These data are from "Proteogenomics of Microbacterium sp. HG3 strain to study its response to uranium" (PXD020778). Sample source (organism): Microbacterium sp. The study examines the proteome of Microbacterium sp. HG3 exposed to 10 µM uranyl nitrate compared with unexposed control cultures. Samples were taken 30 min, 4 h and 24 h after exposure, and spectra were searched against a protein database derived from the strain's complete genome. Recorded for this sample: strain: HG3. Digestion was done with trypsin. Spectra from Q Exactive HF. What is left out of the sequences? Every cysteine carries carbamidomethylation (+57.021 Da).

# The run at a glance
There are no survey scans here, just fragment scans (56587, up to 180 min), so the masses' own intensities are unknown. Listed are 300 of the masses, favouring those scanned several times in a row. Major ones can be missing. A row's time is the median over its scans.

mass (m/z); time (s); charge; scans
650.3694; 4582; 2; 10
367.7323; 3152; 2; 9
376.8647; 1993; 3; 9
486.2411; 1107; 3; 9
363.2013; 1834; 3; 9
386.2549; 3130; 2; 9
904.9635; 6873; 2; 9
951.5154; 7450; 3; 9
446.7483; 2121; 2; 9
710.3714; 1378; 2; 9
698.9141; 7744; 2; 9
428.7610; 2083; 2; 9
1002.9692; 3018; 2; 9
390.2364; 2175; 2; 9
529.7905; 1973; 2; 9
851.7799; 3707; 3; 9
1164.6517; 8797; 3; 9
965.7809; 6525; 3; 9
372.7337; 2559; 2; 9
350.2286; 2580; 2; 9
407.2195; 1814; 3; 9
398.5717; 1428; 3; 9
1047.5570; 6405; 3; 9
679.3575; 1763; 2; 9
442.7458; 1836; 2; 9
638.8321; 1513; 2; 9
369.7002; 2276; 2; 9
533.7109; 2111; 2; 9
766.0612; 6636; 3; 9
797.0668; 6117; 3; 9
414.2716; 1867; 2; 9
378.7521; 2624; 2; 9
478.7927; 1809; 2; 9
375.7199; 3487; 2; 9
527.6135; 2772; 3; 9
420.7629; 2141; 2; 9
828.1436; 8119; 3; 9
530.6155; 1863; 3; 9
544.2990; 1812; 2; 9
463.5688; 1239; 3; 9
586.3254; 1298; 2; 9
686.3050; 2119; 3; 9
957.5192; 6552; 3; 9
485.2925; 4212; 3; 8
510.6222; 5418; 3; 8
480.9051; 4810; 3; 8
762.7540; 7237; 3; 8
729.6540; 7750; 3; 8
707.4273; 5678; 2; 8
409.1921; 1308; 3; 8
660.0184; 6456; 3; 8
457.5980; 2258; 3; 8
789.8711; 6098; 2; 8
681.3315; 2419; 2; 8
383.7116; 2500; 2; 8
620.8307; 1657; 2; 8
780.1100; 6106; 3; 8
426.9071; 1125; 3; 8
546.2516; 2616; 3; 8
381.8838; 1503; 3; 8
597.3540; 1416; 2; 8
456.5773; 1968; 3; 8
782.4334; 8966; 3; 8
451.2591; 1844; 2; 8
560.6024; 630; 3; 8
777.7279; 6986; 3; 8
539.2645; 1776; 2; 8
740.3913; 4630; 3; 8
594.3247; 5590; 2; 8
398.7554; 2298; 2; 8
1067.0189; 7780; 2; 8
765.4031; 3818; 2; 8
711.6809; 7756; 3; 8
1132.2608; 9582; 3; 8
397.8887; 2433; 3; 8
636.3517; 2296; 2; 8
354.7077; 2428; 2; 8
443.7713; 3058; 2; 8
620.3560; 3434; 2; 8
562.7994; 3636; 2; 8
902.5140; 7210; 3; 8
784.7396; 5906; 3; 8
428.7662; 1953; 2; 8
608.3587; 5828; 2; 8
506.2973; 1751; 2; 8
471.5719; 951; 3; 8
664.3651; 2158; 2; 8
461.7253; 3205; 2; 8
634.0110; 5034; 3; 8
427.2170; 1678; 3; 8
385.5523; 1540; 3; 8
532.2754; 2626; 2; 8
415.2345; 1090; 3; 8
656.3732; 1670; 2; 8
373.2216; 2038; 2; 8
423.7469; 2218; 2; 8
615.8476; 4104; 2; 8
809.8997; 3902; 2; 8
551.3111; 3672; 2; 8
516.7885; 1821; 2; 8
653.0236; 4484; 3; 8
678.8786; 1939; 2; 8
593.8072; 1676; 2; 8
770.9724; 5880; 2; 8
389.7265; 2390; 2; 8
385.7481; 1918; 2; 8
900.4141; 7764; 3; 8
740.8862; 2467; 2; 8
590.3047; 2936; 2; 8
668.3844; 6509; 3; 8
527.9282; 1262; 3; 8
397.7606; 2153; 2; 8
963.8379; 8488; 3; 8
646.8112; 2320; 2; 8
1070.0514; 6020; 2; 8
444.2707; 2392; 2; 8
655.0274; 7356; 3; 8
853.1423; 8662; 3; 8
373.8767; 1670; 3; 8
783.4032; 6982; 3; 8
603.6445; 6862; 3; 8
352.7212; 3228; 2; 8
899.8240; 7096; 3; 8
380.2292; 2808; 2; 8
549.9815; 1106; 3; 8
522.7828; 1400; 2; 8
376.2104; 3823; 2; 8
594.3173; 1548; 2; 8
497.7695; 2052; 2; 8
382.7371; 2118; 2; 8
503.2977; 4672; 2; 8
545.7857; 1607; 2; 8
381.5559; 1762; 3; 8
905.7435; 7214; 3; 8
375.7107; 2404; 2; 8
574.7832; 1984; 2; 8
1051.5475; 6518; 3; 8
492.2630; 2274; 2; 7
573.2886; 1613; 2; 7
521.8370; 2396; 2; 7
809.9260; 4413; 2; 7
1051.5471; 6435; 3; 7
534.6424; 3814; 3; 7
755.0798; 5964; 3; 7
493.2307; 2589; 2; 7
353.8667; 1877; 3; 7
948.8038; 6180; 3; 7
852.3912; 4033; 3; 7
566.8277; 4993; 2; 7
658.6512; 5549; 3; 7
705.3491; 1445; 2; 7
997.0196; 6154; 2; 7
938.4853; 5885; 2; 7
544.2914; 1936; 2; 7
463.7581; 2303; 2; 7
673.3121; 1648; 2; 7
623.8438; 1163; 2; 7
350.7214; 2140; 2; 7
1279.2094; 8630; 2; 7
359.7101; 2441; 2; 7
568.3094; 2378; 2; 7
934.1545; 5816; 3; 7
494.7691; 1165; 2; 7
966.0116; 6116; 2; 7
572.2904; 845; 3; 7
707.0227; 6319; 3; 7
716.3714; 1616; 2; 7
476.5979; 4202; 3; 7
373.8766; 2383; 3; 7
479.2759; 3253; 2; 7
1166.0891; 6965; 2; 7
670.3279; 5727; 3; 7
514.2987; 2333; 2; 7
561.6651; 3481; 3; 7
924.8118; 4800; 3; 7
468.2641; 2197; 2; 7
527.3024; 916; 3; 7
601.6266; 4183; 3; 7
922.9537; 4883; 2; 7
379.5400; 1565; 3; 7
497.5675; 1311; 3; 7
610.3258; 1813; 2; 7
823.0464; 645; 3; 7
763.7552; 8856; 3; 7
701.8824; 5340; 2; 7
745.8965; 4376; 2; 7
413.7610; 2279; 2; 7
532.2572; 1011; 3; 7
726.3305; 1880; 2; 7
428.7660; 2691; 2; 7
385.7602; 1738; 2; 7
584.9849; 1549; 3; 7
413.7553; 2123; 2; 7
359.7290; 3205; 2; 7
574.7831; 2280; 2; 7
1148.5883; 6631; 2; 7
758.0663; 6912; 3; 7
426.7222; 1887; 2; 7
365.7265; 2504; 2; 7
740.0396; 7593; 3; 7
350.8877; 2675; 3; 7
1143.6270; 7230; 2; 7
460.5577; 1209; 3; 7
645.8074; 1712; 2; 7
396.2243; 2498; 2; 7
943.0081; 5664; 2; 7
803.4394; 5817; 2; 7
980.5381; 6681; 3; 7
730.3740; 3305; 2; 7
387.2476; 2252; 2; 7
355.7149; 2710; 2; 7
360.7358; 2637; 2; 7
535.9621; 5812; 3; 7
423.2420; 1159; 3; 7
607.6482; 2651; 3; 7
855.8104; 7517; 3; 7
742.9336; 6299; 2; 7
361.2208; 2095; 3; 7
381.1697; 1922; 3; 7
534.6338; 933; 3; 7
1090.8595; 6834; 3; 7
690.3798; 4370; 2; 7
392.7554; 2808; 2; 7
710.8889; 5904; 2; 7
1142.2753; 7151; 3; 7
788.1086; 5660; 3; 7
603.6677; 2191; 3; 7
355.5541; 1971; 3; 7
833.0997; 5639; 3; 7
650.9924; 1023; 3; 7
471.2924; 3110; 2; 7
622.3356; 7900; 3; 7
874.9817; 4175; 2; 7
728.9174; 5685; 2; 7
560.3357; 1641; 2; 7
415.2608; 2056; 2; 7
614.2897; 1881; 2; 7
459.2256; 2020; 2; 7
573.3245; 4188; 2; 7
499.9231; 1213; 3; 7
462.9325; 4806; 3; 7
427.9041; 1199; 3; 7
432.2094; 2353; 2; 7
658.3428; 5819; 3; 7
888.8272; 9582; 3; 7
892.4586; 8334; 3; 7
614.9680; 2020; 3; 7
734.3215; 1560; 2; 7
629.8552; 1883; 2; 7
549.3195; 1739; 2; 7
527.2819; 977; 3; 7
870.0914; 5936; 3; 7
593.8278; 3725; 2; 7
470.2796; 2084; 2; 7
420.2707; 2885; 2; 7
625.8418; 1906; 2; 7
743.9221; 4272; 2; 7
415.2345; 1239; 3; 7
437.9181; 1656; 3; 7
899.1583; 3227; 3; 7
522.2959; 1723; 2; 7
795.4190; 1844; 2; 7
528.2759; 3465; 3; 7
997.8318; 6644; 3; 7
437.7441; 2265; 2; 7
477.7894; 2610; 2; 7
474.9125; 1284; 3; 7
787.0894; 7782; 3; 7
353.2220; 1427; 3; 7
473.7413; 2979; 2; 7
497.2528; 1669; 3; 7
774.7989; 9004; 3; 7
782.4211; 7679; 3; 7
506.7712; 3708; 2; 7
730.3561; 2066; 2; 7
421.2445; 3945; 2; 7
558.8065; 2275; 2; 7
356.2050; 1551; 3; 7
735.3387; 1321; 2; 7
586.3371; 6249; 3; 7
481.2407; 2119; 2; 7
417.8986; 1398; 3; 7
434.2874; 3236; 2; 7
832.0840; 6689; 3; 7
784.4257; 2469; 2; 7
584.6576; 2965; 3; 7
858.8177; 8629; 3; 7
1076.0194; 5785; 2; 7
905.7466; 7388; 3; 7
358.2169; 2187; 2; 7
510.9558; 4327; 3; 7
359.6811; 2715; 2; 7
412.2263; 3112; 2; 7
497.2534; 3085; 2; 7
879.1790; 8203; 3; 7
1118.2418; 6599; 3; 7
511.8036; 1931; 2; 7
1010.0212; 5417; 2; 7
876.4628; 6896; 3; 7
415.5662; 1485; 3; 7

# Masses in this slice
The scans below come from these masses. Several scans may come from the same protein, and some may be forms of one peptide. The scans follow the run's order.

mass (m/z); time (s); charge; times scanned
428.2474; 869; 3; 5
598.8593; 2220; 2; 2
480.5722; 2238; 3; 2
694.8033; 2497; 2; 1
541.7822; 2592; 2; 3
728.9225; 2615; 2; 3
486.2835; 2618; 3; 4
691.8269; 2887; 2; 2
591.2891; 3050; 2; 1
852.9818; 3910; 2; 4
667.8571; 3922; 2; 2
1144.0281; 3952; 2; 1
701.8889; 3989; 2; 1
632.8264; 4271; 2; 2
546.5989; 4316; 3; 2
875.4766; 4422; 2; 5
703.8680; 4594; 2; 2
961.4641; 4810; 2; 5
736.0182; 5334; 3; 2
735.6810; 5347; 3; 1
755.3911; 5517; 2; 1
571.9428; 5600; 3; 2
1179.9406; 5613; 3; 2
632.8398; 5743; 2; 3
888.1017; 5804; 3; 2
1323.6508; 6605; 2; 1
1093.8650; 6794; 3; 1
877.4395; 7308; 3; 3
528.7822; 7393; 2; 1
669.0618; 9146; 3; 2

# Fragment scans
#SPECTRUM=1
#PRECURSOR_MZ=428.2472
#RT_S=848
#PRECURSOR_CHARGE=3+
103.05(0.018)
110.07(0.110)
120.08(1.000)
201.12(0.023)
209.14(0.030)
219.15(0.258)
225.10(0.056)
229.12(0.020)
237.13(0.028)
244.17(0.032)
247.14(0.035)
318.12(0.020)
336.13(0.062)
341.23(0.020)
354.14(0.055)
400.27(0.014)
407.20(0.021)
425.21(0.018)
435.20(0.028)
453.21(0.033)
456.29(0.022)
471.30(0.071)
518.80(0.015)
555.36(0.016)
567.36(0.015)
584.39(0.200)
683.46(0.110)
Best match: FVESHVLARPK - 0.99
Explained peaks: imm(H) (110.07), imm(F) (120.08), int VE-CO (201.12), int HV-CO (209.14), a2 (219.15), int SH (225.10), int VE (229.12), int HV (237.13), y2 (244.17), b2 (247.14), int ESH-H2O (336.13), int LAR (341.23), int ESH (354.14), y3 (400.27), int VESH (453.21), y4 (471.30), y9^2 (518.80), y5-NH3 (567.36), y5 (584.39), y6 (683.46)

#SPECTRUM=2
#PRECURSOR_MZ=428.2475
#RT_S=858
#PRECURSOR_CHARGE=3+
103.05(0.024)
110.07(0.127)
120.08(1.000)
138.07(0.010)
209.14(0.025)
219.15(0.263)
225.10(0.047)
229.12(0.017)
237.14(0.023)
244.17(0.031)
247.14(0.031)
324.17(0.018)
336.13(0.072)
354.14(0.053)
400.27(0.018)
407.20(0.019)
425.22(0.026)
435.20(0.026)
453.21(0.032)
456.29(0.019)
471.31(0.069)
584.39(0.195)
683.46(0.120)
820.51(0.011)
Same precursor as scan 1 and at about the same time. Shared peaks include scan 1's b2, y2, y3, y4, y5 and y6.
Best match: FVESHVLARPK - 0.99
Explained peaks: imm(H) (110.07), imm(F) (120.08), int HV-CO (209.14), a2 (219.15), int SH (225.10), int VE (229.12), int HV (237.14), y2 (244.17), b2 (247.14), int SHV (324.17), int ESH-H2O (336.13), int ESH (354.14), y3 (400.27), int VESH (453.21), y4 (471.31), y5 (584.39), y6 (683.46), y7 (820.51)

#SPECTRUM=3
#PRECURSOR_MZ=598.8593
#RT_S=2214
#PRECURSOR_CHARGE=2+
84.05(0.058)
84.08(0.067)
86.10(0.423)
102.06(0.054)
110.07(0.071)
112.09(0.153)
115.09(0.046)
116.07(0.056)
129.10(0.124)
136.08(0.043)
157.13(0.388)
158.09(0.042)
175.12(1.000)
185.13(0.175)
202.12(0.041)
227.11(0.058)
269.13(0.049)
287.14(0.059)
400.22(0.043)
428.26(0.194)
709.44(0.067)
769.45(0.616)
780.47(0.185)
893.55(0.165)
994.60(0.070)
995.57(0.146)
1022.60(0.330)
Best match: ALSRPLAALER - 0.99
From: indole-3-glycerol-phosphate synthase (trpC1, A0A4Y4B577, Microbacterium maritypicum)
Explained peaks: imm(E-H2O) (84.05), imm(L/I) (86.10), imm(E) (102.06), imm(R-NH3) (112.09), a2 (157.13), y1-NH3 (158.09), y1 (175.12), b2 (185.13), y2-NH3 (287.14), y3-NH3 (400.22), b4 (428.26), b7 (709.44), y7 (769.45), b8 (780.47), b9 (893.55), a10 (994.60), y9-NH3 (995.57), b10 (1022.60)

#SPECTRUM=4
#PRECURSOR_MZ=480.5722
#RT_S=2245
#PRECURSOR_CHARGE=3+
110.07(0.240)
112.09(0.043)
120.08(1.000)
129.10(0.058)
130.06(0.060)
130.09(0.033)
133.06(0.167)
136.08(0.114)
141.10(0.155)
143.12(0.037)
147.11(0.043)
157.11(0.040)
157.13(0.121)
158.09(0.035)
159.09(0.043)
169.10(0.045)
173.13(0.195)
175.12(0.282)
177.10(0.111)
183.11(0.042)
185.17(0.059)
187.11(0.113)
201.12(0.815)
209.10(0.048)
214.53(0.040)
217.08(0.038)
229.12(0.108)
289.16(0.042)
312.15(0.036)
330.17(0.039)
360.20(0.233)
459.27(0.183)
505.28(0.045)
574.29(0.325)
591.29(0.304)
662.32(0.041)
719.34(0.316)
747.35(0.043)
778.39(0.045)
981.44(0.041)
Best match: RFATDAGFDVANR - 0.99
From: Acyl-CoA dehydrogenase family protein (PWF71_15120, A0AAJ6AML4, Microbacterium maritypicum)
Explained peaks: imm(R-NH3) (112.09), imm(F) (120.08), y1-H2O (157.11), y1-NH3 (158.09), y1 (175.12), int TD (217.08), y2 (289.16), y3 (360.20), y4 (459.27), y5 (574.29), b5 (591.29), b6 (662.32), b7 (719.34), y7 (778.39), b9 (981.44)

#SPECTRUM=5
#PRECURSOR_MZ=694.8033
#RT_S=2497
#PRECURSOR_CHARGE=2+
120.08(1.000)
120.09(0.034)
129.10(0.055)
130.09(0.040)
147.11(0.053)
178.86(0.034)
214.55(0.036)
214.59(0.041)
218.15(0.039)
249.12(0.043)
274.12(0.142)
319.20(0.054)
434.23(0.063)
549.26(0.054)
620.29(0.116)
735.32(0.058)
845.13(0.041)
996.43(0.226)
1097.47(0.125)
Best match: GSFTGGFDAN[Deamidated]DTAK - 0.99
From: BMP family ABC transporter substrate-binding protein (NMQ05_06230, A0ACD4B9L2, Microbacterium maritypicum)
Explained peaks: imm(F) (120.08), y1-H2O (129.10), y1-NH3 (130.09), y1 (147.11), y2 (218.15), int FT (249.12), b3-H2O (274.12), y3 (319.20), y4 (434.23), y5 (549.26), y6 (620.29), y7 (735.32), y10 (996.43), y11 (1097.47)

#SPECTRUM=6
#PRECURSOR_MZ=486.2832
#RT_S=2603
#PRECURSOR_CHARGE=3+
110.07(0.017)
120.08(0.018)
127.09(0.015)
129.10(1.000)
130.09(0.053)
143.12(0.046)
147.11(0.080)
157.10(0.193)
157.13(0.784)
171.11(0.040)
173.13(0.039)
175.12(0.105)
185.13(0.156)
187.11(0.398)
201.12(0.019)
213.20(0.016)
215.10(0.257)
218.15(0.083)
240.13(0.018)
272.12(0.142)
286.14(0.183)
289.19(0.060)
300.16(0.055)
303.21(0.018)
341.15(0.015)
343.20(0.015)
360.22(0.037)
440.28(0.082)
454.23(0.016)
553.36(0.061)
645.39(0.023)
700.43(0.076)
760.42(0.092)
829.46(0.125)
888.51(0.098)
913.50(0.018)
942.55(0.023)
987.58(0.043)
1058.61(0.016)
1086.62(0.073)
Best match: AIDVAVKDATLAAAK - 0.99
From: BMP family ABC transporter substrate-binding protein (NMQ05_06230, A0ACD4B9L2, Microbacterium maritypicum)
Explained peaks: y1-H2O (129.10), y1-NH3 (130.09), y1 (147.11), a2 (157.13), b2 (185.13), y2-NH3 (201.12), y2 (218.15), int DVA (286.14), y3 (289.19), b3 (300.16), y4-NH3 (343.20), y4 (360.22), y7 (645.39), y8 (760.42), y9 (888.51), y10 (987.58), y11 (1058.61)
Likely also present: GVDVGSIEFIHKR (3+, m/z 486.27): b2 (157.10), y1 (175.12), b3 (272.12), y2 (303.21), y4 (553.36), y5 (700.43), y6 (829.46), y7 (942.55)

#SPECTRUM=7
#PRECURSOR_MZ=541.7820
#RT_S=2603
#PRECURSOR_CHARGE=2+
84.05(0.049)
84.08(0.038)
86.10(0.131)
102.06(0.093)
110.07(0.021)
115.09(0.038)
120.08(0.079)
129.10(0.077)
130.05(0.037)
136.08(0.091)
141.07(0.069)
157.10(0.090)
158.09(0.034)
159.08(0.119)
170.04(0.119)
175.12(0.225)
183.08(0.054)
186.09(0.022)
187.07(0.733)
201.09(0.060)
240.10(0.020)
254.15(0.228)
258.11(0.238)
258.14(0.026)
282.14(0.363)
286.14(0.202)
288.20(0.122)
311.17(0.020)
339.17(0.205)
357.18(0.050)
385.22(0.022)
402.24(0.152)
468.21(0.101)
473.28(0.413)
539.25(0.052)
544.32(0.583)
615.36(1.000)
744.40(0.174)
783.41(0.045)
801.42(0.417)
Best match: [Gln->pyro-Glu]-QAVGEAAANIR - 0.99
From: Large ribosomal subunit protein uL6 (rplF, A0AAJ5V9Y4, Microbacterium maritypicum)
Explained peaks: a1 (84.05), imm(L/I) (86.10), imm(E) (102.06), int VG-CO (129.10), int VG (157.10), y1-NH3 (158.09), int GE-CO (159.08), y1 (175.12), b2 (183.08), int AN (186.09), int GE (187.07), int EA (201.09), int GEA-H2O (240.10), a3 (254.15), int GEA (258.11), b3 (282.14), int VGE (286.14), y2 (288.20), a4 (311.17), b4 (339.17), int AVGE (357.18), y3-NH3 (385.22), y3 (402.24), b5 (468.21), y4 (473.28), b6 (539.25), y5 (544.32), y6 (615.36), y7 (744.40), y8-H2O (783.41), y8 (801.42)

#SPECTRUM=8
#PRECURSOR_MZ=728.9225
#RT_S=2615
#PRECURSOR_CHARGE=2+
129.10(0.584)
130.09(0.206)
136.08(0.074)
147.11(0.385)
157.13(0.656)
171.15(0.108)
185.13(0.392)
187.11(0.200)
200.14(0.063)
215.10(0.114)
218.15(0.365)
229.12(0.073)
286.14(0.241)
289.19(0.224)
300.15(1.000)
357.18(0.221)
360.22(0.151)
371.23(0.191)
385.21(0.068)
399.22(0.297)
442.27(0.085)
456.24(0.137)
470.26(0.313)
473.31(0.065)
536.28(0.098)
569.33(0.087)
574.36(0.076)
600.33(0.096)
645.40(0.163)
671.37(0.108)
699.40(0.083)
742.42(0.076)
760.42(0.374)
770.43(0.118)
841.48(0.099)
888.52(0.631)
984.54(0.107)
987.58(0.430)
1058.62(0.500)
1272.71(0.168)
The same neutral mass as scan 6, in a different charge state and at about the same time. Shared peaks include that scan's y2, y3, y4, y7, y8, y9, y10 and y11.
Best match: AIDVAVKDATLAAAK - 0.99
From: BMP family ABC transporter substrate-binding protein (NMQ05_06230, A0ACD4B9L2, Microbacterium maritypicum)
Explained peaks: y1-H2O (129.10), y1-NH3 (130.09), y1 (147.11), a2 (157.13), b2 (185.13), int DV-CO (187.11), y2-H2O (200.14), int DV (215.10), y2 (218.15), int ID (229.12), int DVA (286.14), y3 (289.19), b3 (300.15), y4 (360.22), int DVAV (385.21), b4 (399.22), a5 (442.27), b5 (470.26), y5 (473.31), b6 (569.33), y6 (574.36), y7 (645.40), y8-H2O (742.42), y8 (760.42), y9 (888.52), b10 (984.54), y10 (987.58), y11 (1058.62), y13 (1272.71)

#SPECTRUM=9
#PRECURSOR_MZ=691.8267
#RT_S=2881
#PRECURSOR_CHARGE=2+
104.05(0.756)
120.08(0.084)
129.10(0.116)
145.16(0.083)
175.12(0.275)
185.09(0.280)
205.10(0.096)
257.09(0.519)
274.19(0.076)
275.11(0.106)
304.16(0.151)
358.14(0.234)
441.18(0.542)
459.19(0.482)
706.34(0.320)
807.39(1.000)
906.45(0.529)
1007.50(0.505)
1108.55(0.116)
Best match: [Acetyl]-TMTTVTTTAEER - 0.99
From: Acyl-CoA dehydrogenase family protein (PWF71_15120, A0AAJ6AML4, Microbacterium maritypicum)
Explained peaks: imm(M) (104.05), y1 (175.12), b2-H2O (257.09), b2 (275.11), y2 (304.16), b3-H2O (358.14), b4-H2O (459.19), y6 (706.34), y7 (807.39), y8 (906.45), y9 (1007.50), y10 (1108.55)

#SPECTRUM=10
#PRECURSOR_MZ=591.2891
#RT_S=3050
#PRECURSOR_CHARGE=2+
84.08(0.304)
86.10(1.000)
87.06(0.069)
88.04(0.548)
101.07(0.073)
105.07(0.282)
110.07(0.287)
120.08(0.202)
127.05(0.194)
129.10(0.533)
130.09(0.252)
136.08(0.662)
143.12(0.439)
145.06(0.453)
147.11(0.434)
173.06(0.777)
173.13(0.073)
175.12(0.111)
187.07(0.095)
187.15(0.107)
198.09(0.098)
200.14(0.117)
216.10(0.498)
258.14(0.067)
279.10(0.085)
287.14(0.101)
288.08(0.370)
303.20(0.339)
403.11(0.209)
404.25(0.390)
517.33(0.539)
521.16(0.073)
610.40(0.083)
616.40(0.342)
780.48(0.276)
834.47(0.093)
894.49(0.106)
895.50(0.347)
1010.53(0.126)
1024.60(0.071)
Best match: DGDDYVLTGVK - 0.99
From: Acyl-CoA dehydrogenase family protein (PWF71_15120, A0AAJ6AML4, Microbacterium maritypicum)
Explained peaks: imm(K-NH3) (84.08), imm(L/I) (86.10), a1 (88.04), y1-H2O (129.10), y1-NH3 (130.09), imm(Y) (136.08), a2 (145.06), y1 (147.11), b2 (173.06), int TGV (258.14), int DY (279.10), b3 (288.08), y3 (303.20), b4 (403.11), y4 (404.25), y5 (517.33), y6 (616.40), y8 (894.49)

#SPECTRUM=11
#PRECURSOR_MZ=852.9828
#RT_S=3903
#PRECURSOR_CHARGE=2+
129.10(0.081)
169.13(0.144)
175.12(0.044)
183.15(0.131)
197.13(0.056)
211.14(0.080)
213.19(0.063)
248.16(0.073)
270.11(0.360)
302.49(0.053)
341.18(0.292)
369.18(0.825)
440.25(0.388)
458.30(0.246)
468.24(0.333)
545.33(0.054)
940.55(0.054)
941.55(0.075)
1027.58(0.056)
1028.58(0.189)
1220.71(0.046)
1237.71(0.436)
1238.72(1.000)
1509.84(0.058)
Best match: VPGDVPLSGPVAASPLTK - 0.90
Explained peaks: y1-H2O (129.10), a2 (169.13), int PL-CO (183.15), b2 (197.13), int PL (211.14), y2 (248.16), int PGD (270.11), a4 (341.18), b4 (369.18), a5 (440.25), y4 (458.30), b5 (468.24), y5 (545.33), y10 (940.55), y11 (1027.58), y13 (1237.71)

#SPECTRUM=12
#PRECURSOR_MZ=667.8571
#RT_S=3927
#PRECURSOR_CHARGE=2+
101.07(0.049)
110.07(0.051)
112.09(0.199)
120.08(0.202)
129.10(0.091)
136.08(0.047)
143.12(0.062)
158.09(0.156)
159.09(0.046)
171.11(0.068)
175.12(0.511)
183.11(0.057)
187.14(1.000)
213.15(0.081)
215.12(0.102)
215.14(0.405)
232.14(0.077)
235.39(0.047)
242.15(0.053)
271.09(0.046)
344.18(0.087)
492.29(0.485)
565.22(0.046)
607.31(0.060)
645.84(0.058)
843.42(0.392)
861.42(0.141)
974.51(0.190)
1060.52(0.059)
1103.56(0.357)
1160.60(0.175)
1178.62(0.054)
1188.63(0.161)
Best match: TLELDRDLFGR - 0.99
From: indole-3-glycerol-phosphate synthase (trpC1, A0A4Y4B577, Microbacterium maritypicum)
Explained peaks: imm(R-NH3) (112.09), imm(F) (120.08), y1-NH3 (158.09), y1 (175.12), a2 (187.14), y2-NH3 (215.12), b2 (215.14), y2 (232.14), b3 (344.18), y4 (492.29), y5 (607.31), b7 (843.42), y7-NH3 (861.42), y8-NH3 (974.51), b9 (1103.56), b10 (1160.60)

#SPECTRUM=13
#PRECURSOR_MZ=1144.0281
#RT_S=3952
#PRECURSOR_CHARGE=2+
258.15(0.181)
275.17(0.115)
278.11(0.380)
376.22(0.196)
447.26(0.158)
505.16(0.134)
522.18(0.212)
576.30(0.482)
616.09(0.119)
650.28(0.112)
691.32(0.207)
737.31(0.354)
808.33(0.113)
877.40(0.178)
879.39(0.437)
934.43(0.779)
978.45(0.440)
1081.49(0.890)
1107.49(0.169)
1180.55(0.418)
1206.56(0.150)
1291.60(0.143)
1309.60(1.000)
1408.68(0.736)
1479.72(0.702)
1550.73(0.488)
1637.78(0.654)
Best match: YNEDKSAAVEVFGWDEATQK - 0.99
From: BMP family ABC transporter substrate-binding protein (NMQ05_06230, A0ACD4B9L2, Microbacterium maritypicum)
Explained peaks: y2-NH3 (258.15), y2 (275.17), b2 (278.11), y3 (376.22), y4 (447.26), b4-NH3 (505.16), b4 (522.18), y5 (576.30), b5 (650.28), y6 (691.32), b6 (737.31), b7 (808.33), y7 (877.40), b8 (879.39), y8 (934.43), b9 (978.45), y9 (1081.49), b10 (1107.49), y10 (1180.55), b11 (1206.56), y11-H2O (1291.60), y11 (1309.60), y12 (1408.68), y13 (1479.72), y14 (1550.73), y15 (1637.78)

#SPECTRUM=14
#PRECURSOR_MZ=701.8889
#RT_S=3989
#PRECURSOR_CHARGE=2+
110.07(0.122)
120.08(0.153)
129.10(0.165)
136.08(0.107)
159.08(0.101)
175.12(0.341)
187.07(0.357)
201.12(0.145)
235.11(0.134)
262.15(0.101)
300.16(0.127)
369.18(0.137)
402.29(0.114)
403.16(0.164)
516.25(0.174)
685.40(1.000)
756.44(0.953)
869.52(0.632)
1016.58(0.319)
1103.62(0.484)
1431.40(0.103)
Best match: DALSFLAPADRVK - 0.99
From: indole-3-glycerol-phosphate synthase (trpC1, A0A4Y4B577, Microbacterium maritypicum)
Explained peaks: imm(F) (120.08), y1-H2O (129.10), a2 (159.08), b2 (187.07), int LS (201.12), int SF (235.11), b3 (300.16), b4-H2O (369.18), y3 (402.29), b5-H2O (516.25), y6 (685.40), y7 (756.44), y8 (869.52), y9 (1016.58), y10 (1103.62)

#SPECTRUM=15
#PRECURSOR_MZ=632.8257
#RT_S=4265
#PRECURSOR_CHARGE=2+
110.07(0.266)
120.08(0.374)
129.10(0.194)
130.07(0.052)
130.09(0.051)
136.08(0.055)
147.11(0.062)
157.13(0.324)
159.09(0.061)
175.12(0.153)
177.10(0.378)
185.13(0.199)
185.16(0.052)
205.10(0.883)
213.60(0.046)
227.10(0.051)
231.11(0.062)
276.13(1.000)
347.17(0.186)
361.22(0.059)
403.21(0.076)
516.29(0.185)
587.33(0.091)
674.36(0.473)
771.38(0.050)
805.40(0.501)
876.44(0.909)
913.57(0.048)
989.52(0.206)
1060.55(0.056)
Best match: GFAIAMSALNGGR - 0.99
From: Acyl-CoA dehydrogenase family protein (PWF71_15120, A0AAJ6AML4, Microbacterium maritypicum)
Explained peaks: imm(F) (120.08), int AI-CO (157.13), y1 (175.12), a2 (177.10), int AI (185.13), b2 (205.10), b3 (276.13), y4 (403.21), y5 (516.29), y6 (587.33), y7 (674.36), y8 (805.40), y9 (876.44), y10 (989.52), y11 (1060.55)

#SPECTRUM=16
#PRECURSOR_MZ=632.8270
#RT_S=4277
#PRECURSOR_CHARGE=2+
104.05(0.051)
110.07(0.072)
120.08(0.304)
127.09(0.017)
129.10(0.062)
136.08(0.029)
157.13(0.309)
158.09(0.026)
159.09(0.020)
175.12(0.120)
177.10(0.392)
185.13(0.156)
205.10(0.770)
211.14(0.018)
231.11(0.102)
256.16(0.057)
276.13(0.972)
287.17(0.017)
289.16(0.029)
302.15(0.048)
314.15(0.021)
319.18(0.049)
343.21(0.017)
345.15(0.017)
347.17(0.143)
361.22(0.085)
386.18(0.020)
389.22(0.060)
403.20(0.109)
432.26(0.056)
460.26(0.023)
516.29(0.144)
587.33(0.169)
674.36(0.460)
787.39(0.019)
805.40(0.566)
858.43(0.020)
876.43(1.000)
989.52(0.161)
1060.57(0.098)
Same precursor as scan 15 and at about the same time. Shared peaks include that scan's y1, y4, y5, y6, y7, y8, y9 and y10.
Best match: GFAIAMSALNGGR - 0.99
From: Acyl-CoA dehydrogenase family protein (PWF71_15120, A0AAJ6AML4, Microbacterium maritypicum)
Explained peaks: imm(M) (104.05), imm(F) (120.08), int AI-CO (157.13), y1-NH3 (158.09), y1 (175.12), a2 (177.10), int AI (185.13), b2 (205.10), int AIA (256.16), b3 (276.13), y3 (289.16), a4 (361.22), y4-NH3 (386.18), b4 (389.22), y4 (403.20), a5 (432.26), b5 (460.26), y5 (516.29), y6 (587.33), y7 (674.36), y8-H2O (787.39), y8 (805.40), y9-H2O (858.43), y9 (876.43), y10 (989.52)

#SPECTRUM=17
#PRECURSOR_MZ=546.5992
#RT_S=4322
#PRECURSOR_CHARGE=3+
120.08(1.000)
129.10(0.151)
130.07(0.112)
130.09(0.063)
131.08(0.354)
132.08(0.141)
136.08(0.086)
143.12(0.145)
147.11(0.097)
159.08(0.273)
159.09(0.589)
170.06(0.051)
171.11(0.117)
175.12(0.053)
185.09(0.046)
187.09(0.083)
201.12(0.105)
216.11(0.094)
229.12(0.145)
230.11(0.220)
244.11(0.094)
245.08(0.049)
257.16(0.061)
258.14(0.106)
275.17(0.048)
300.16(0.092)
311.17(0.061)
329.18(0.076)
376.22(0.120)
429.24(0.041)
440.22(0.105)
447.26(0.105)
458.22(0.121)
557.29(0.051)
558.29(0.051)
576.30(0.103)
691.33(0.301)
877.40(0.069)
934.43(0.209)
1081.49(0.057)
Against scan 13, the neutral mass is about 649.27 Da lighter. Shared peaks include that scan's y2, y3, y4, y5, y6, y7, y8 and y9. Moved by the same mass: scan 13's b8 to 230.11 (b3 here), b9 to 329.18 (b4 here), b10 to 458.22 (b5 here), b11 to 557.29 (b6 here).
Best match: SAAVEVFGWDEATQK - 0.99
From: BMP family ABC transporter substrate-binding protein (NMQ05_06230, A0ACD4B9L2, Microbacterium maritypicum)
Explained peaks: imm(F) (120.08), y1-H2O (129.10), y1-NH3 (130.09), a2 (131.08), int AV-CO (143.12), y1 (147.11), b2 (159.08), imm(W) (159.09), int AV (171.11), int VE-CO (201.12), int GW-CO (216.11), int VE (229.12), b3 (230.11), int GW (244.11), int DE (245.08), y2-H2O (257.16), y2-NH3 (258.14), y2 (275.17), int AVE (300.16), b4-H2O (311.17), b4 (329.18), y3 (376.22), y4-H2O (429.24), b5-H2O (440.22), y4 (447.26), b5 (458.22), b6 (557.29), y5-H2O (558.29), y5 (576.30), y6 (691.33), y7 (877.40), y8 (934.43), y9 (1081.49)

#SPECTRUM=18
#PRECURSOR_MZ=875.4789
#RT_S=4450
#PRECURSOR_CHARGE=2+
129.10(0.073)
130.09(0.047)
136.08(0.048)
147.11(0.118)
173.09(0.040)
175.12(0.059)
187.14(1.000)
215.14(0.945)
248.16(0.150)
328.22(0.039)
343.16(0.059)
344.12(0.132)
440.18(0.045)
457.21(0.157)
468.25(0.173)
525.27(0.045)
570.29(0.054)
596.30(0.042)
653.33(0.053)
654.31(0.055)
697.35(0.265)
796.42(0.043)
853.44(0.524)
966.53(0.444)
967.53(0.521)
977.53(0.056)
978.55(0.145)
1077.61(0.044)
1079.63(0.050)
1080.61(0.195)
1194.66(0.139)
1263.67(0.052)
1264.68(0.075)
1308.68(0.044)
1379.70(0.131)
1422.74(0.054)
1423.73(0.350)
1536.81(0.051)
Best match: TLINNN[Deamidated]IIGVTQGYTK - 0.85; else TLINN[Deamidated]NIIGVTQGYTK - 0.10
Positional isomers that this scan does not fully resolve.
From: Large ribosomal subunit protein uL6 (rplF, A0AAJ5V9Y4, Microbacterium maritypicum)
Explained peaks for the leading candidate: y1-H2O (129.10), y1-NH3 (130.09), imm(Y) (136.08), y1 (147.11), a2 (187.14), b2 (215.14), y2 (248.16), b3 (328.22), int NN[Deamidated]I (343.16), int NNN[Deamidated] (344.12), int INNN[Deamidated] (457.21), y4 (468.25), y5 (596.30), b6-H2O (653.33), b6-NH3 (654.31), y6 (697.35), y7 (796.42), y8 (853.44), y9 (966.53), y9+i (967.53), y10 (1079.63), y11 (1194.66), b12-H2O (1264.68), y12 (1308.68), y13 (1422.74)

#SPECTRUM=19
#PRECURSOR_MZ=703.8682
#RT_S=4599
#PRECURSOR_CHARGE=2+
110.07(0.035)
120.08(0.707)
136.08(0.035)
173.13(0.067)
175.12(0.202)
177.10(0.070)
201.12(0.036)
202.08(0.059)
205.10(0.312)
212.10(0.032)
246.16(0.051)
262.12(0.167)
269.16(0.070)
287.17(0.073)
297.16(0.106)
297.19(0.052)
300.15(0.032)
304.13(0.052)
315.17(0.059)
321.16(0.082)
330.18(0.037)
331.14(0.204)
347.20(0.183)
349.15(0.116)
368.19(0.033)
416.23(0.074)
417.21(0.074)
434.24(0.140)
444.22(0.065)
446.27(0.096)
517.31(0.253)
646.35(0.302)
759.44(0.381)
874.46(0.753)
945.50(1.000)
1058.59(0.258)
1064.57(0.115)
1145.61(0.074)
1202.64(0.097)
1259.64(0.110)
Best match: FGGSLADLEAVTAR - 0.99
From: indole-3-glycerol-phosphate synthase (trpC1, A0A4Y4B577, Microbacterium maritypicum)
Explained peaks: imm(F) (120.08), int SL-CO (173.13), y1 (175.12), a2 (177.10), int SL (201.12), int GGS (202.08), b2 (205.10), y2 (246.16), b3 (262.12), int LAD (300.15), int GGSL (315.17), a4 (321.16), y3-NH3 (330.18), b4-H2O (331.14), y3 (347.20), b4 (349.15), b5-H2O (444.22), y4 (446.27), y5 (517.31), y6 (646.35), y7 (759.44), y8 (874.46), y9 (945.50), y10 (1058.59), y11 (1145.61), y12 (1202.64)

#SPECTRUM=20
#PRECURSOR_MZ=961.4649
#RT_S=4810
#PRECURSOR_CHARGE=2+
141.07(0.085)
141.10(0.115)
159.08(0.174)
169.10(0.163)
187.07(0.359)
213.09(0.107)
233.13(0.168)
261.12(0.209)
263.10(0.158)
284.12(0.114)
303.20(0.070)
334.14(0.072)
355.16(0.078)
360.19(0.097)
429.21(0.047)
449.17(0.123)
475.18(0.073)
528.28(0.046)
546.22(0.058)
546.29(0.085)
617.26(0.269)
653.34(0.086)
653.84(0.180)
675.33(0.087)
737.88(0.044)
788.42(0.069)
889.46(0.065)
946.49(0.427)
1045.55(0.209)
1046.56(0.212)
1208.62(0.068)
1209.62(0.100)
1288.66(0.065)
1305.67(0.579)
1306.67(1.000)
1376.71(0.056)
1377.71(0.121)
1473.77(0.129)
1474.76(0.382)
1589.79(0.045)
Best match: GEFDPAPYVGTLENEGVK - 0.99
From: BMP family ABC transporter substrate-binding protein (NMQ05_06230, A0ACD4B9L2, Microbacterium maritypicum)
Explained peaks: int PA-CO (141.10), a2 (159.08), int PA (169.10), b2 (187.07), int DP (213.09), int PY-CO (233.13), int PY (261.12), int FD (263.10), int DPA (284.12), y3 (303.20), b3 (334.14), int PYV (360.19), int PAPY (429.21), b4 (449.17), y5-H2O (528.28), b5 (546.22), y5 (546.29), b6 (617.26), y12^2 (653.34), y6 (675.33), y7 (788.42), y8 (889.46), y9 (946.49), y10 (1045.55), y10+i (1046.56), y11 (1208.62), y11+i (1209.62), y12 (1305.67), y13 (1376.71), y14 (1473.77)

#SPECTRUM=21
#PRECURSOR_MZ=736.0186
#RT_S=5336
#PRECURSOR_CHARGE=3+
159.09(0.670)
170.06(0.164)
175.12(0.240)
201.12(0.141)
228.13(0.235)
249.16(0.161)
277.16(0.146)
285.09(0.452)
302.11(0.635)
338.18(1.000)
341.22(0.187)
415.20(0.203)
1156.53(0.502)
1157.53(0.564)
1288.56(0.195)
Best match: WDLYVQIMPYDEAKDYR at M+1 - 0.90
Explained peaks: imm(W) (159.09), y1 (175.12), int VQ (228.13), int LY-CO (249.16), int LY (277.16), b2 (302.11), y2 (338.18), int VQI (341.22), b3 (415.20), y9 (1156.53), y9+i (1157.53)

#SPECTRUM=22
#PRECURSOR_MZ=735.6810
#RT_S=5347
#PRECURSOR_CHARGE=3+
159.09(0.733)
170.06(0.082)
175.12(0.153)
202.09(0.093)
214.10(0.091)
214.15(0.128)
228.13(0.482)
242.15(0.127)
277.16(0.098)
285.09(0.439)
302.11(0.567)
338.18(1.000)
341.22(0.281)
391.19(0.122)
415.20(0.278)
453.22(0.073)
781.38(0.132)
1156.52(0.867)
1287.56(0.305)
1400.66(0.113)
Best match: WDLYVQIMPYDEAKDYR - 0.99
Explained peaks: imm(W) (159.09), y1 (175.12), int QI-CO (214.15), int VQ (228.13), int QI (242.15), int LY (277.16), b2 (302.11), y2 (338.18), int VQI (341.22), y6^2 (391.19), b3 (415.20), y3 (453.22), y6 (781.38), y9 (1156.52), y10 (1287.56), y11 (1400.66)

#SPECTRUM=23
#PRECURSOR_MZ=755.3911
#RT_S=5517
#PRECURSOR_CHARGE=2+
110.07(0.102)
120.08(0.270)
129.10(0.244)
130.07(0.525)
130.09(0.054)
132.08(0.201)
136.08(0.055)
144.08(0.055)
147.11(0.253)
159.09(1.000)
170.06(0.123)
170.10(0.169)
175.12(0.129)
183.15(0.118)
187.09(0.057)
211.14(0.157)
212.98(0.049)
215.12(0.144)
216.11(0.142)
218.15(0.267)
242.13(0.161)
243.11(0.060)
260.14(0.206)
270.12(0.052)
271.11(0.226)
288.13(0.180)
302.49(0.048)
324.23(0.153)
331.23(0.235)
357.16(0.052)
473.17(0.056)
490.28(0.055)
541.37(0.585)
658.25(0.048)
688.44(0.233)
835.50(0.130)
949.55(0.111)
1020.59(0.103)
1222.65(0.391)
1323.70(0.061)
Best match: WTSDANFFPIIAK - 0.99
From: HIT domain-containing protein (F6W70_08670, A0AAD3X563, Microbacterium maritypicum)
Explained peaks: imm(F) (120.08), y1-H2O (129.10), y1-NH3 (130.09), y1 (147.11), imm(W) (159.09), int PI-CO (183.15), int PI (211.14), y2 (218.15), a2 (260.14), b2-H2O (270.12), b2 (288.13), int PII (324.23), y3 (331.23), b3-H2O (357.16), y5 (541.37), b6-NH3 (658.25), y6 (688.44), y7 (835.50), y8 (949.55), y9 (1020.59), y11 (1222.65), y12 (1323.70)

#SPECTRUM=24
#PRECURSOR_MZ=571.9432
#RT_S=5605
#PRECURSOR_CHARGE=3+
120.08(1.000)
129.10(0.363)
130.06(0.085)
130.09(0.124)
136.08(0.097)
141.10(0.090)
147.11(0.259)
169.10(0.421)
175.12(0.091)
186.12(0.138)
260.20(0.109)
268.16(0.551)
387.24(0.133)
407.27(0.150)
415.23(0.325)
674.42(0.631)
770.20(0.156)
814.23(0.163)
Best match: unknown

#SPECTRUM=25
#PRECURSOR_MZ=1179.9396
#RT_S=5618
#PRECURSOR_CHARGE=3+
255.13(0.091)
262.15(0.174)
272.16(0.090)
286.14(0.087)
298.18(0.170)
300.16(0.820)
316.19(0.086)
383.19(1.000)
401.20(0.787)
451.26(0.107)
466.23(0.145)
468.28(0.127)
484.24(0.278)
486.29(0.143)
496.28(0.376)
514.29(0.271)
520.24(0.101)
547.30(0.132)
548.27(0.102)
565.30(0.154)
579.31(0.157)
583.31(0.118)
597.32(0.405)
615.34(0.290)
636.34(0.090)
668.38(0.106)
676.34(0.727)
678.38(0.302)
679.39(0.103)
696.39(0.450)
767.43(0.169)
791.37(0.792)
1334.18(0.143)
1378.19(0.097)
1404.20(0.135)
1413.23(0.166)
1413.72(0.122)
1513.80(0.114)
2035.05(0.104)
Best match: GELTLTVASPIEVAVEENQVLVSRPDDERESR - 0.90
From: Large ribosomal subunit protein uL6 (rplF, A0AAJ5V9Y4, Microbacterium maritypicum)
Explained peaks: y2 (262.15), a3 (272.16), int SPI (298.18), b3 (300.16), int TLT (316.19), b4-H2O (383.19), b4 (401.20), a5 (486.29), b5-H2O (496.28), b5 (514.29), y4 (547.30), b6-H2O (597.32), b6 (615.34), y5 (676.34), b7-H2O (696.39), b8-H2O (767.43), y6 (791.37), y25-NH3^2 (1404.20)

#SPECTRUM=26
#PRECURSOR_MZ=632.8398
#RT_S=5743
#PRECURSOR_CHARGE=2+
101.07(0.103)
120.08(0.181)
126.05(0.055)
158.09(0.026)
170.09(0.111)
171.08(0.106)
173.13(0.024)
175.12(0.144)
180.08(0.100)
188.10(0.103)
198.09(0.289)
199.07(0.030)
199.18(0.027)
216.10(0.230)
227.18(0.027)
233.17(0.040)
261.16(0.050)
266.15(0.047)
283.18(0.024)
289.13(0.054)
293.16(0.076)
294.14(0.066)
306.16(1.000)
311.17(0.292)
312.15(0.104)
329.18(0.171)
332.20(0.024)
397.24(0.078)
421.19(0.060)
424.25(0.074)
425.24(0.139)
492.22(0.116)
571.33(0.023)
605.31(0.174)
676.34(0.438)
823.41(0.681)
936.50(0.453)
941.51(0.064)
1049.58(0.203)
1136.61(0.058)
Best match: QSILFAIADMR - 0.99
From: Acyl-CoA dehydrogenase family protein (PWF71_15120, A0AAJ6AML4, Microbacterium maritypicum)
Explained peaks: a1 (101.07), imm(F) (120.08), y1-NH3 (158.09), y1 (175.12), a2 (188.10), b2-H2O (198.09), b2-NH3 (199.07), int IL-CO (199.18), b2 (216.10), int IL (227.18), int LF-CO (233.17), int LF (261.16), y2-NH3 (289.13), y2 (306.16), b3-H2O (311.17), b3-NH3 (312.15), b3 (329.18), int LFA (332.20), y3 (421.19), b4-H2O (424.25), b4-NH3 (425.24), y4 (492.22), b5-H2O (571.33), y5 (605.31), y6 (676.34), y7 (823.41), y8 (936.50), b9-H2O (941.51), y9 (1049.58), y10 (1136.61)

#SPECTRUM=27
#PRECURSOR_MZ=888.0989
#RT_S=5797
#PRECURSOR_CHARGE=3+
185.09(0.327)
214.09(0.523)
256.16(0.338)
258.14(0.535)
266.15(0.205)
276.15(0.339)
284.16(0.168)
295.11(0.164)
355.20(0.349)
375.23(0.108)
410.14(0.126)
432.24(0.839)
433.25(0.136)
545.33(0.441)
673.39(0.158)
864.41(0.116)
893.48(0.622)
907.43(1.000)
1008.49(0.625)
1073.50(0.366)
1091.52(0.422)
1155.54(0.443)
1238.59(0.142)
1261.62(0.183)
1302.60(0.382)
Best match: VGTFGGM[Oxidation]QIPSVAVFM[Oxidation]DGYQLGVEK - 0.99
From: BMP family ABC transporter substrate-binding protein (NMQ05_06230, A0ACD4B9L2, Microbacterium maritypicum)
Explained peaks: int PS (185.09), b3 (258.14), int PSV-H2O (266.15), y2 (276.15), int PSV (284.16), int FM[Oxidation] (295.11), int PSVA (355.20), y3 (375.23), int FM[Oxidation]D (410.14), y4 (432.24), y5 (545.33), y6 (673.39), y8 (893.48), b9 (907.43), y9 (1008.49), b11-H2O (1073.50), b11 (1091.52), y10 (1155.54), b13 (1261.62), y11 (1302.60)

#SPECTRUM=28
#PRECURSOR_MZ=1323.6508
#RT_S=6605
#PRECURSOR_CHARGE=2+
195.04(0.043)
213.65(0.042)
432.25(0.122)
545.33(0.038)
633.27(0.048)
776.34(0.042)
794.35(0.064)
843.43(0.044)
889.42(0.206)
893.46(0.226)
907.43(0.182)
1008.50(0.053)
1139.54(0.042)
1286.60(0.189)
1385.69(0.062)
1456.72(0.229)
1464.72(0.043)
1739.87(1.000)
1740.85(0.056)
Relative to scan 27, this peptide measures about 15.99 Da lighter. Recurring here: that scan's b9, y4, y5, y8 and y9. Shifted by that mass: scan 27's y10 to 1139.54, y11 to 1286.60.
Best match: VGTFGGM[Oxidation]QIPSVAVFMDGYQLGVEK - 0.90
From: BMP family ABC transporter substrate-binding protein (NMQ05_06230, A0ACD4B9L2, Microbacterium maritypicum)
Explained peaks: y4 (432.25), y5 (545.33), b8-H2O (776.34), b8 (794.35), b9-H2O (889.42), y8 (893.46), b9 (907.43), y9 (1008.50), y10 (1139.54), y11 (1286.60), y12 (1385.69), y13 (1456.72), y16 (1739.87)

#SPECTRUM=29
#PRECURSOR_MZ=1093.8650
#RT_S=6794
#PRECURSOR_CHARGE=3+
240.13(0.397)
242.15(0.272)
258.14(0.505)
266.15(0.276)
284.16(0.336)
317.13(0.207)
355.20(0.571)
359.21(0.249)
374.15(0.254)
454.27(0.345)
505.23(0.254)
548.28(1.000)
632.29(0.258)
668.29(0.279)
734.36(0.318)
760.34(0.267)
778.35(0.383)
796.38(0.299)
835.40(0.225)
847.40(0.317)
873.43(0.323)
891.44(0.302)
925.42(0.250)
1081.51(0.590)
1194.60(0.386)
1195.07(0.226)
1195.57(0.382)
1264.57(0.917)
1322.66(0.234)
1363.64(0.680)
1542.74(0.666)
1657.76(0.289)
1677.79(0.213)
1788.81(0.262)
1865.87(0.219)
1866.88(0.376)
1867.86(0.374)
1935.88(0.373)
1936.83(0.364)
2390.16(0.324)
Best match: VGTFGGMQIPSVAVFMDGYQLGVEKYNEDK - 0.90
From: BMP family ABC transporter substrate-binding protein (NMQ05_06230, A0ACD4B9L2, Microbacterium maritypicum)
Explained peaks: b3-H2O (240.13), int QI (242.15), b3 (258.14), int PSV-H2O (266.15), int PSV (284.16), int GMQ (317.13), int PSVA (355.20), int GGMQ (374.15), int PSVAV (454.27), y4 (505.23), b7-H2O (632.29), y5 (668.29), y12-H2O^2 (734.36), b8-H2O (760.34), b8 (778.35), y6 (796.38), b9-H2O (873.43), b9 (891.44), y7 (925.42), y9 (1081.51), y10 (1194.60), y21^2 (1195.07), y21^2+i (1195.57), y11 (1322.66), y13 (1542.74), y14 (1657.76), y15 (1788.81), y16 (1935.88)
Likely also present: VLIANSNLVGDWATWPEFR (2+, m/z 1094.57): y4 (548.28), y6 (835.40), y10 (1264.57), y11 (1363.64)

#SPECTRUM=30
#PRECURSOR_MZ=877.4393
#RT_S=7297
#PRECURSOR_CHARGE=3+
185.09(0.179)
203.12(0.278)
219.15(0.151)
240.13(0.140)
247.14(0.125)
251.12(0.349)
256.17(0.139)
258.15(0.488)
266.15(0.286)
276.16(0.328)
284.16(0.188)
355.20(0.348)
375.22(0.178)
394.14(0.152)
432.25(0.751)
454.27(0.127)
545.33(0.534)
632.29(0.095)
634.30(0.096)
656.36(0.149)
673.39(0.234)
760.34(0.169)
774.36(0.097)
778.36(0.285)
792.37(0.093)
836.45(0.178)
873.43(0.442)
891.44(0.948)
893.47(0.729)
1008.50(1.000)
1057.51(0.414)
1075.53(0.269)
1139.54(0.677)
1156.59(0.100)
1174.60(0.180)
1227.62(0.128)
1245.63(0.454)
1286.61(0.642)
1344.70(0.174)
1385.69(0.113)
Relative to scan 28, this peptide measures about 15.99 Da lighter. Recurring here: that scan's y4, y5, y8, y9, y10, y11 and y12. Shifted by that mass: that scan's b8 to 778.36, b9 to 891.44.
Best match: VGTFGGMQIPSVAVFMDGYQLGVEK - 0.99
From: BMP family ABC transporter substrate-binding protein (NMQ05_06230, A0ACD4B9L2, Microbacterium maritypicum)
Explained peaks: int PS (185.09), int VF-CO (219.15), b3-H2O (240.13), int VF (247.14), b3 (258.15), int PSV-H2O (266.15), y2 (276.16), int PSV (284.16), int PSVA (355.20), y3 (375.22), int FMD (394.14), y4 (432.25), int PSVAV (454.27), y5 (545.33), b7-H2O (632.29), y6-NH3 (656.36), y6 (673.39), b8-H2O (760.34), b8 (778.36), y7 (836.45), b9-H2O (873.43), b9 (891.44), y8 (893.47), y9 (1008.50), b11-H2O (1057.51), b11 (1075.53), y10 (1139.54), b12 (1174.60), b13-H2O (1227.62), b13 (1245.63), y11 (1286.61), b14 (1344.70), y12 (1385.69)

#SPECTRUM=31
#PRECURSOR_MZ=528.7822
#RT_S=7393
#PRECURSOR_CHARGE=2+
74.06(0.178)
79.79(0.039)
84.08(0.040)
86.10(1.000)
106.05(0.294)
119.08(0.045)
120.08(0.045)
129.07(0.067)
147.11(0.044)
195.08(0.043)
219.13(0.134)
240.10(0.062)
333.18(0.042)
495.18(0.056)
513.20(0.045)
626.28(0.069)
Best match: RPDARQGGIS - 0.90
From: VWA domain-containing protein (F6W70_16465, A0A4Y4B5K8, Microbacterium maritypicum)
Explained peaks: imm(L/I) (86.10), y1 (106.05), y2 (219.13), y4 (333.18)

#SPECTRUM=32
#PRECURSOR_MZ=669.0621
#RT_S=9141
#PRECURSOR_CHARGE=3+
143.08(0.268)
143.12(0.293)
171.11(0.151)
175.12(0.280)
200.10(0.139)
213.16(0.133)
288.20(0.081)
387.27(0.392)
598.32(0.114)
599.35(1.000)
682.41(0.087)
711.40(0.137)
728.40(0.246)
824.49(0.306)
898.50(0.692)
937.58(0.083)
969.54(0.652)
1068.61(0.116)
Best match: AAGADLVLLIVAGLEPDVLR - 0.99
From: indole-3-glycerol-phosphate synthase (trpC1, A0A4Y4B577, Microbacterium maritypicum)
Explained peaks: b2 (143.08), int VA-CO (143.12), int VA (171.11), y1 (175.12), b3 (200.10), int LV (213.16), y2 (288.20), y3 (387.27), b7 (598.32), y5 (599.35), b8 (711.40), y6 (728.40), b9 (824.49), y8 (898.50), b10 (937.58), y9 (969.54), y10 (1068.61)

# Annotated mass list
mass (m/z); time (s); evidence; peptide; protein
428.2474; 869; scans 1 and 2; FVESHVLARPK; -
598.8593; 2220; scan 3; ALSRPLAALER; trpC1
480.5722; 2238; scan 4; RFATDAGFDVANR; Acyl-CoA dehydrogenase family protein (A0AAJ6AML4)
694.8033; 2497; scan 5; GSFTGGFDAN[Deamidated]DTAK; BMP family ABC transporter substrate-binding protein (A0ACD4B9L2)
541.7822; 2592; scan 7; [Gln->pyro-Glu]-QAVGEAAANIR; rplF
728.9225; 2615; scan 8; AIDVAVKDATLAAAK; BMP family ABC transporter substrate-binding protein (A0ACD4B9L2)
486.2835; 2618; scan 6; AIDVAVKDATLAAAK; BMP family ABC transporter substrate-binding protein (A0ACD4B9L2)
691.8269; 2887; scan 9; [Acetyl]-TMTTVTTTAEER; Acyl-CoA dehydrogenase family protein (A0AAJ6AML4)
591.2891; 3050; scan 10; DGDDYVLTGVK; Acyl-CoA dehydrogenase family protein (A0AAJ6AML4)
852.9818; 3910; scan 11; VPGDVPLSGPVAASPLTK; -
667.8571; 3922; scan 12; TLELDRDLFGR; trpC1
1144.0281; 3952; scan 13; YNEDKSAAVEVFGWDEATQK; BMP family ABC transporter substrate-binding protein (A0ACD4B9L2)
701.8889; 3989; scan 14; DALSFLAPADRVK; trpC1
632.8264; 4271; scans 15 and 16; GFAIAMSALNGGR; Acyl-CoA dehydrogenase family protein (A0AAJ6AML4)
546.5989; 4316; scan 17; SAAVEVFGWDEATQK; BMP family ABC transporter substrate-binding protein (A0ACD4B9L2)
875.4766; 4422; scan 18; TLINNN[Deamidated]IIGVTQGYTK (site uncertain); rplF
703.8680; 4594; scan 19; FGGSLADLEAVTAR; trpC1
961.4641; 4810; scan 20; GEFDPAPYVGTLENEGVK; BMP family ABC transporter substrate-binding protein (A0ACD4B9L2)
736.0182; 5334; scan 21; WDLYVQIMPYDEAKDYR at M+1; -
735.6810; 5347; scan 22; WDLYVQIMPYDEAKDYR; -
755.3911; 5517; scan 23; WTSDANFFPIIAK; HIT domain-containing protein (A0AAD3X563)
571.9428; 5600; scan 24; unknown; -
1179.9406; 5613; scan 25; GELTLTVASPIEVAVEENQVLVSRPDDERESR; rplF
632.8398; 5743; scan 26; QSILFAIADMR; Acyl-CoA dehydrogenase family protein (A0AAJ6AML4)
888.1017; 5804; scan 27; VGTFGGM[Oxidation]QIPSVAVFM[Oxidation]DGYQLGVEK; BMP family ABC transporter substrate-binding protein (A0ACD4B9L2)
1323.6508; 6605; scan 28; VGTFGGM[Oxidation]QIPSVAVFMDGYQLGVEK; BMP family ABC transporter substrate-binding protein (A0ACD4B9L2)
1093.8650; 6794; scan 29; VGTFGGMQIPSVAVFMDGYQLGVEKYNEDK; BMP family ABC transporter substrate-binding protein (A0ACD4B9L2)
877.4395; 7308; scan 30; VGTFGGMQIPSVAVFMDGYQLGVEK; BMP family ABC transporter substrate-binding protein (A0ACD4B9L2)
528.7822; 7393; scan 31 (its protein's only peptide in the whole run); RPDARQGGIS; VWA domain-containing protein (A0A4Y4B5K8) (rests on one peptide)
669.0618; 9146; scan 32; AAGADLVLLIVAGLEPDVLR; trpC1

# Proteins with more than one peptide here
- Scans 3, 12, 14, 19 and 32: 5 peptides of indole-3-glycerol-phosphate synthase (trpC1, A0A4Y4B577, Microbacterium maritypicum). These scans cover residues 18-28, 38-50, 95-108, 130-149 and 192-202 of its 257 residues.
- Scans 4, 9, 10, 15, 16 and 26: 5 peptides of Acyl-CoA dehydrogenase family protein (PWF71_15120, A0AAJ6AML4, Microbacterium maritypicum). These scans cover residues 2-13, 147-157, 233-245, 281-291 and 324-336 of its 401 residues.
- Scans 5, 6, 8, 13, 17, 20, 27, 28, 29 and 30: 7 peptides of BMP family ABC transporter substrate-binding protein (NMQ05_06230, A0ACD4B9L2, Microbacterium maritypicum). These scans cover residues 178-236 and 299-331 of its 373 residues.
- Scans 7, 18 and 25: 3 peptides of Large ribosomal subunit protein uL6 (rplF, A0AAJ5V9Y4, Microbacterium maritypicum). These scans cover residues 31-62, 70-85 and 139-149 of its 178 residues.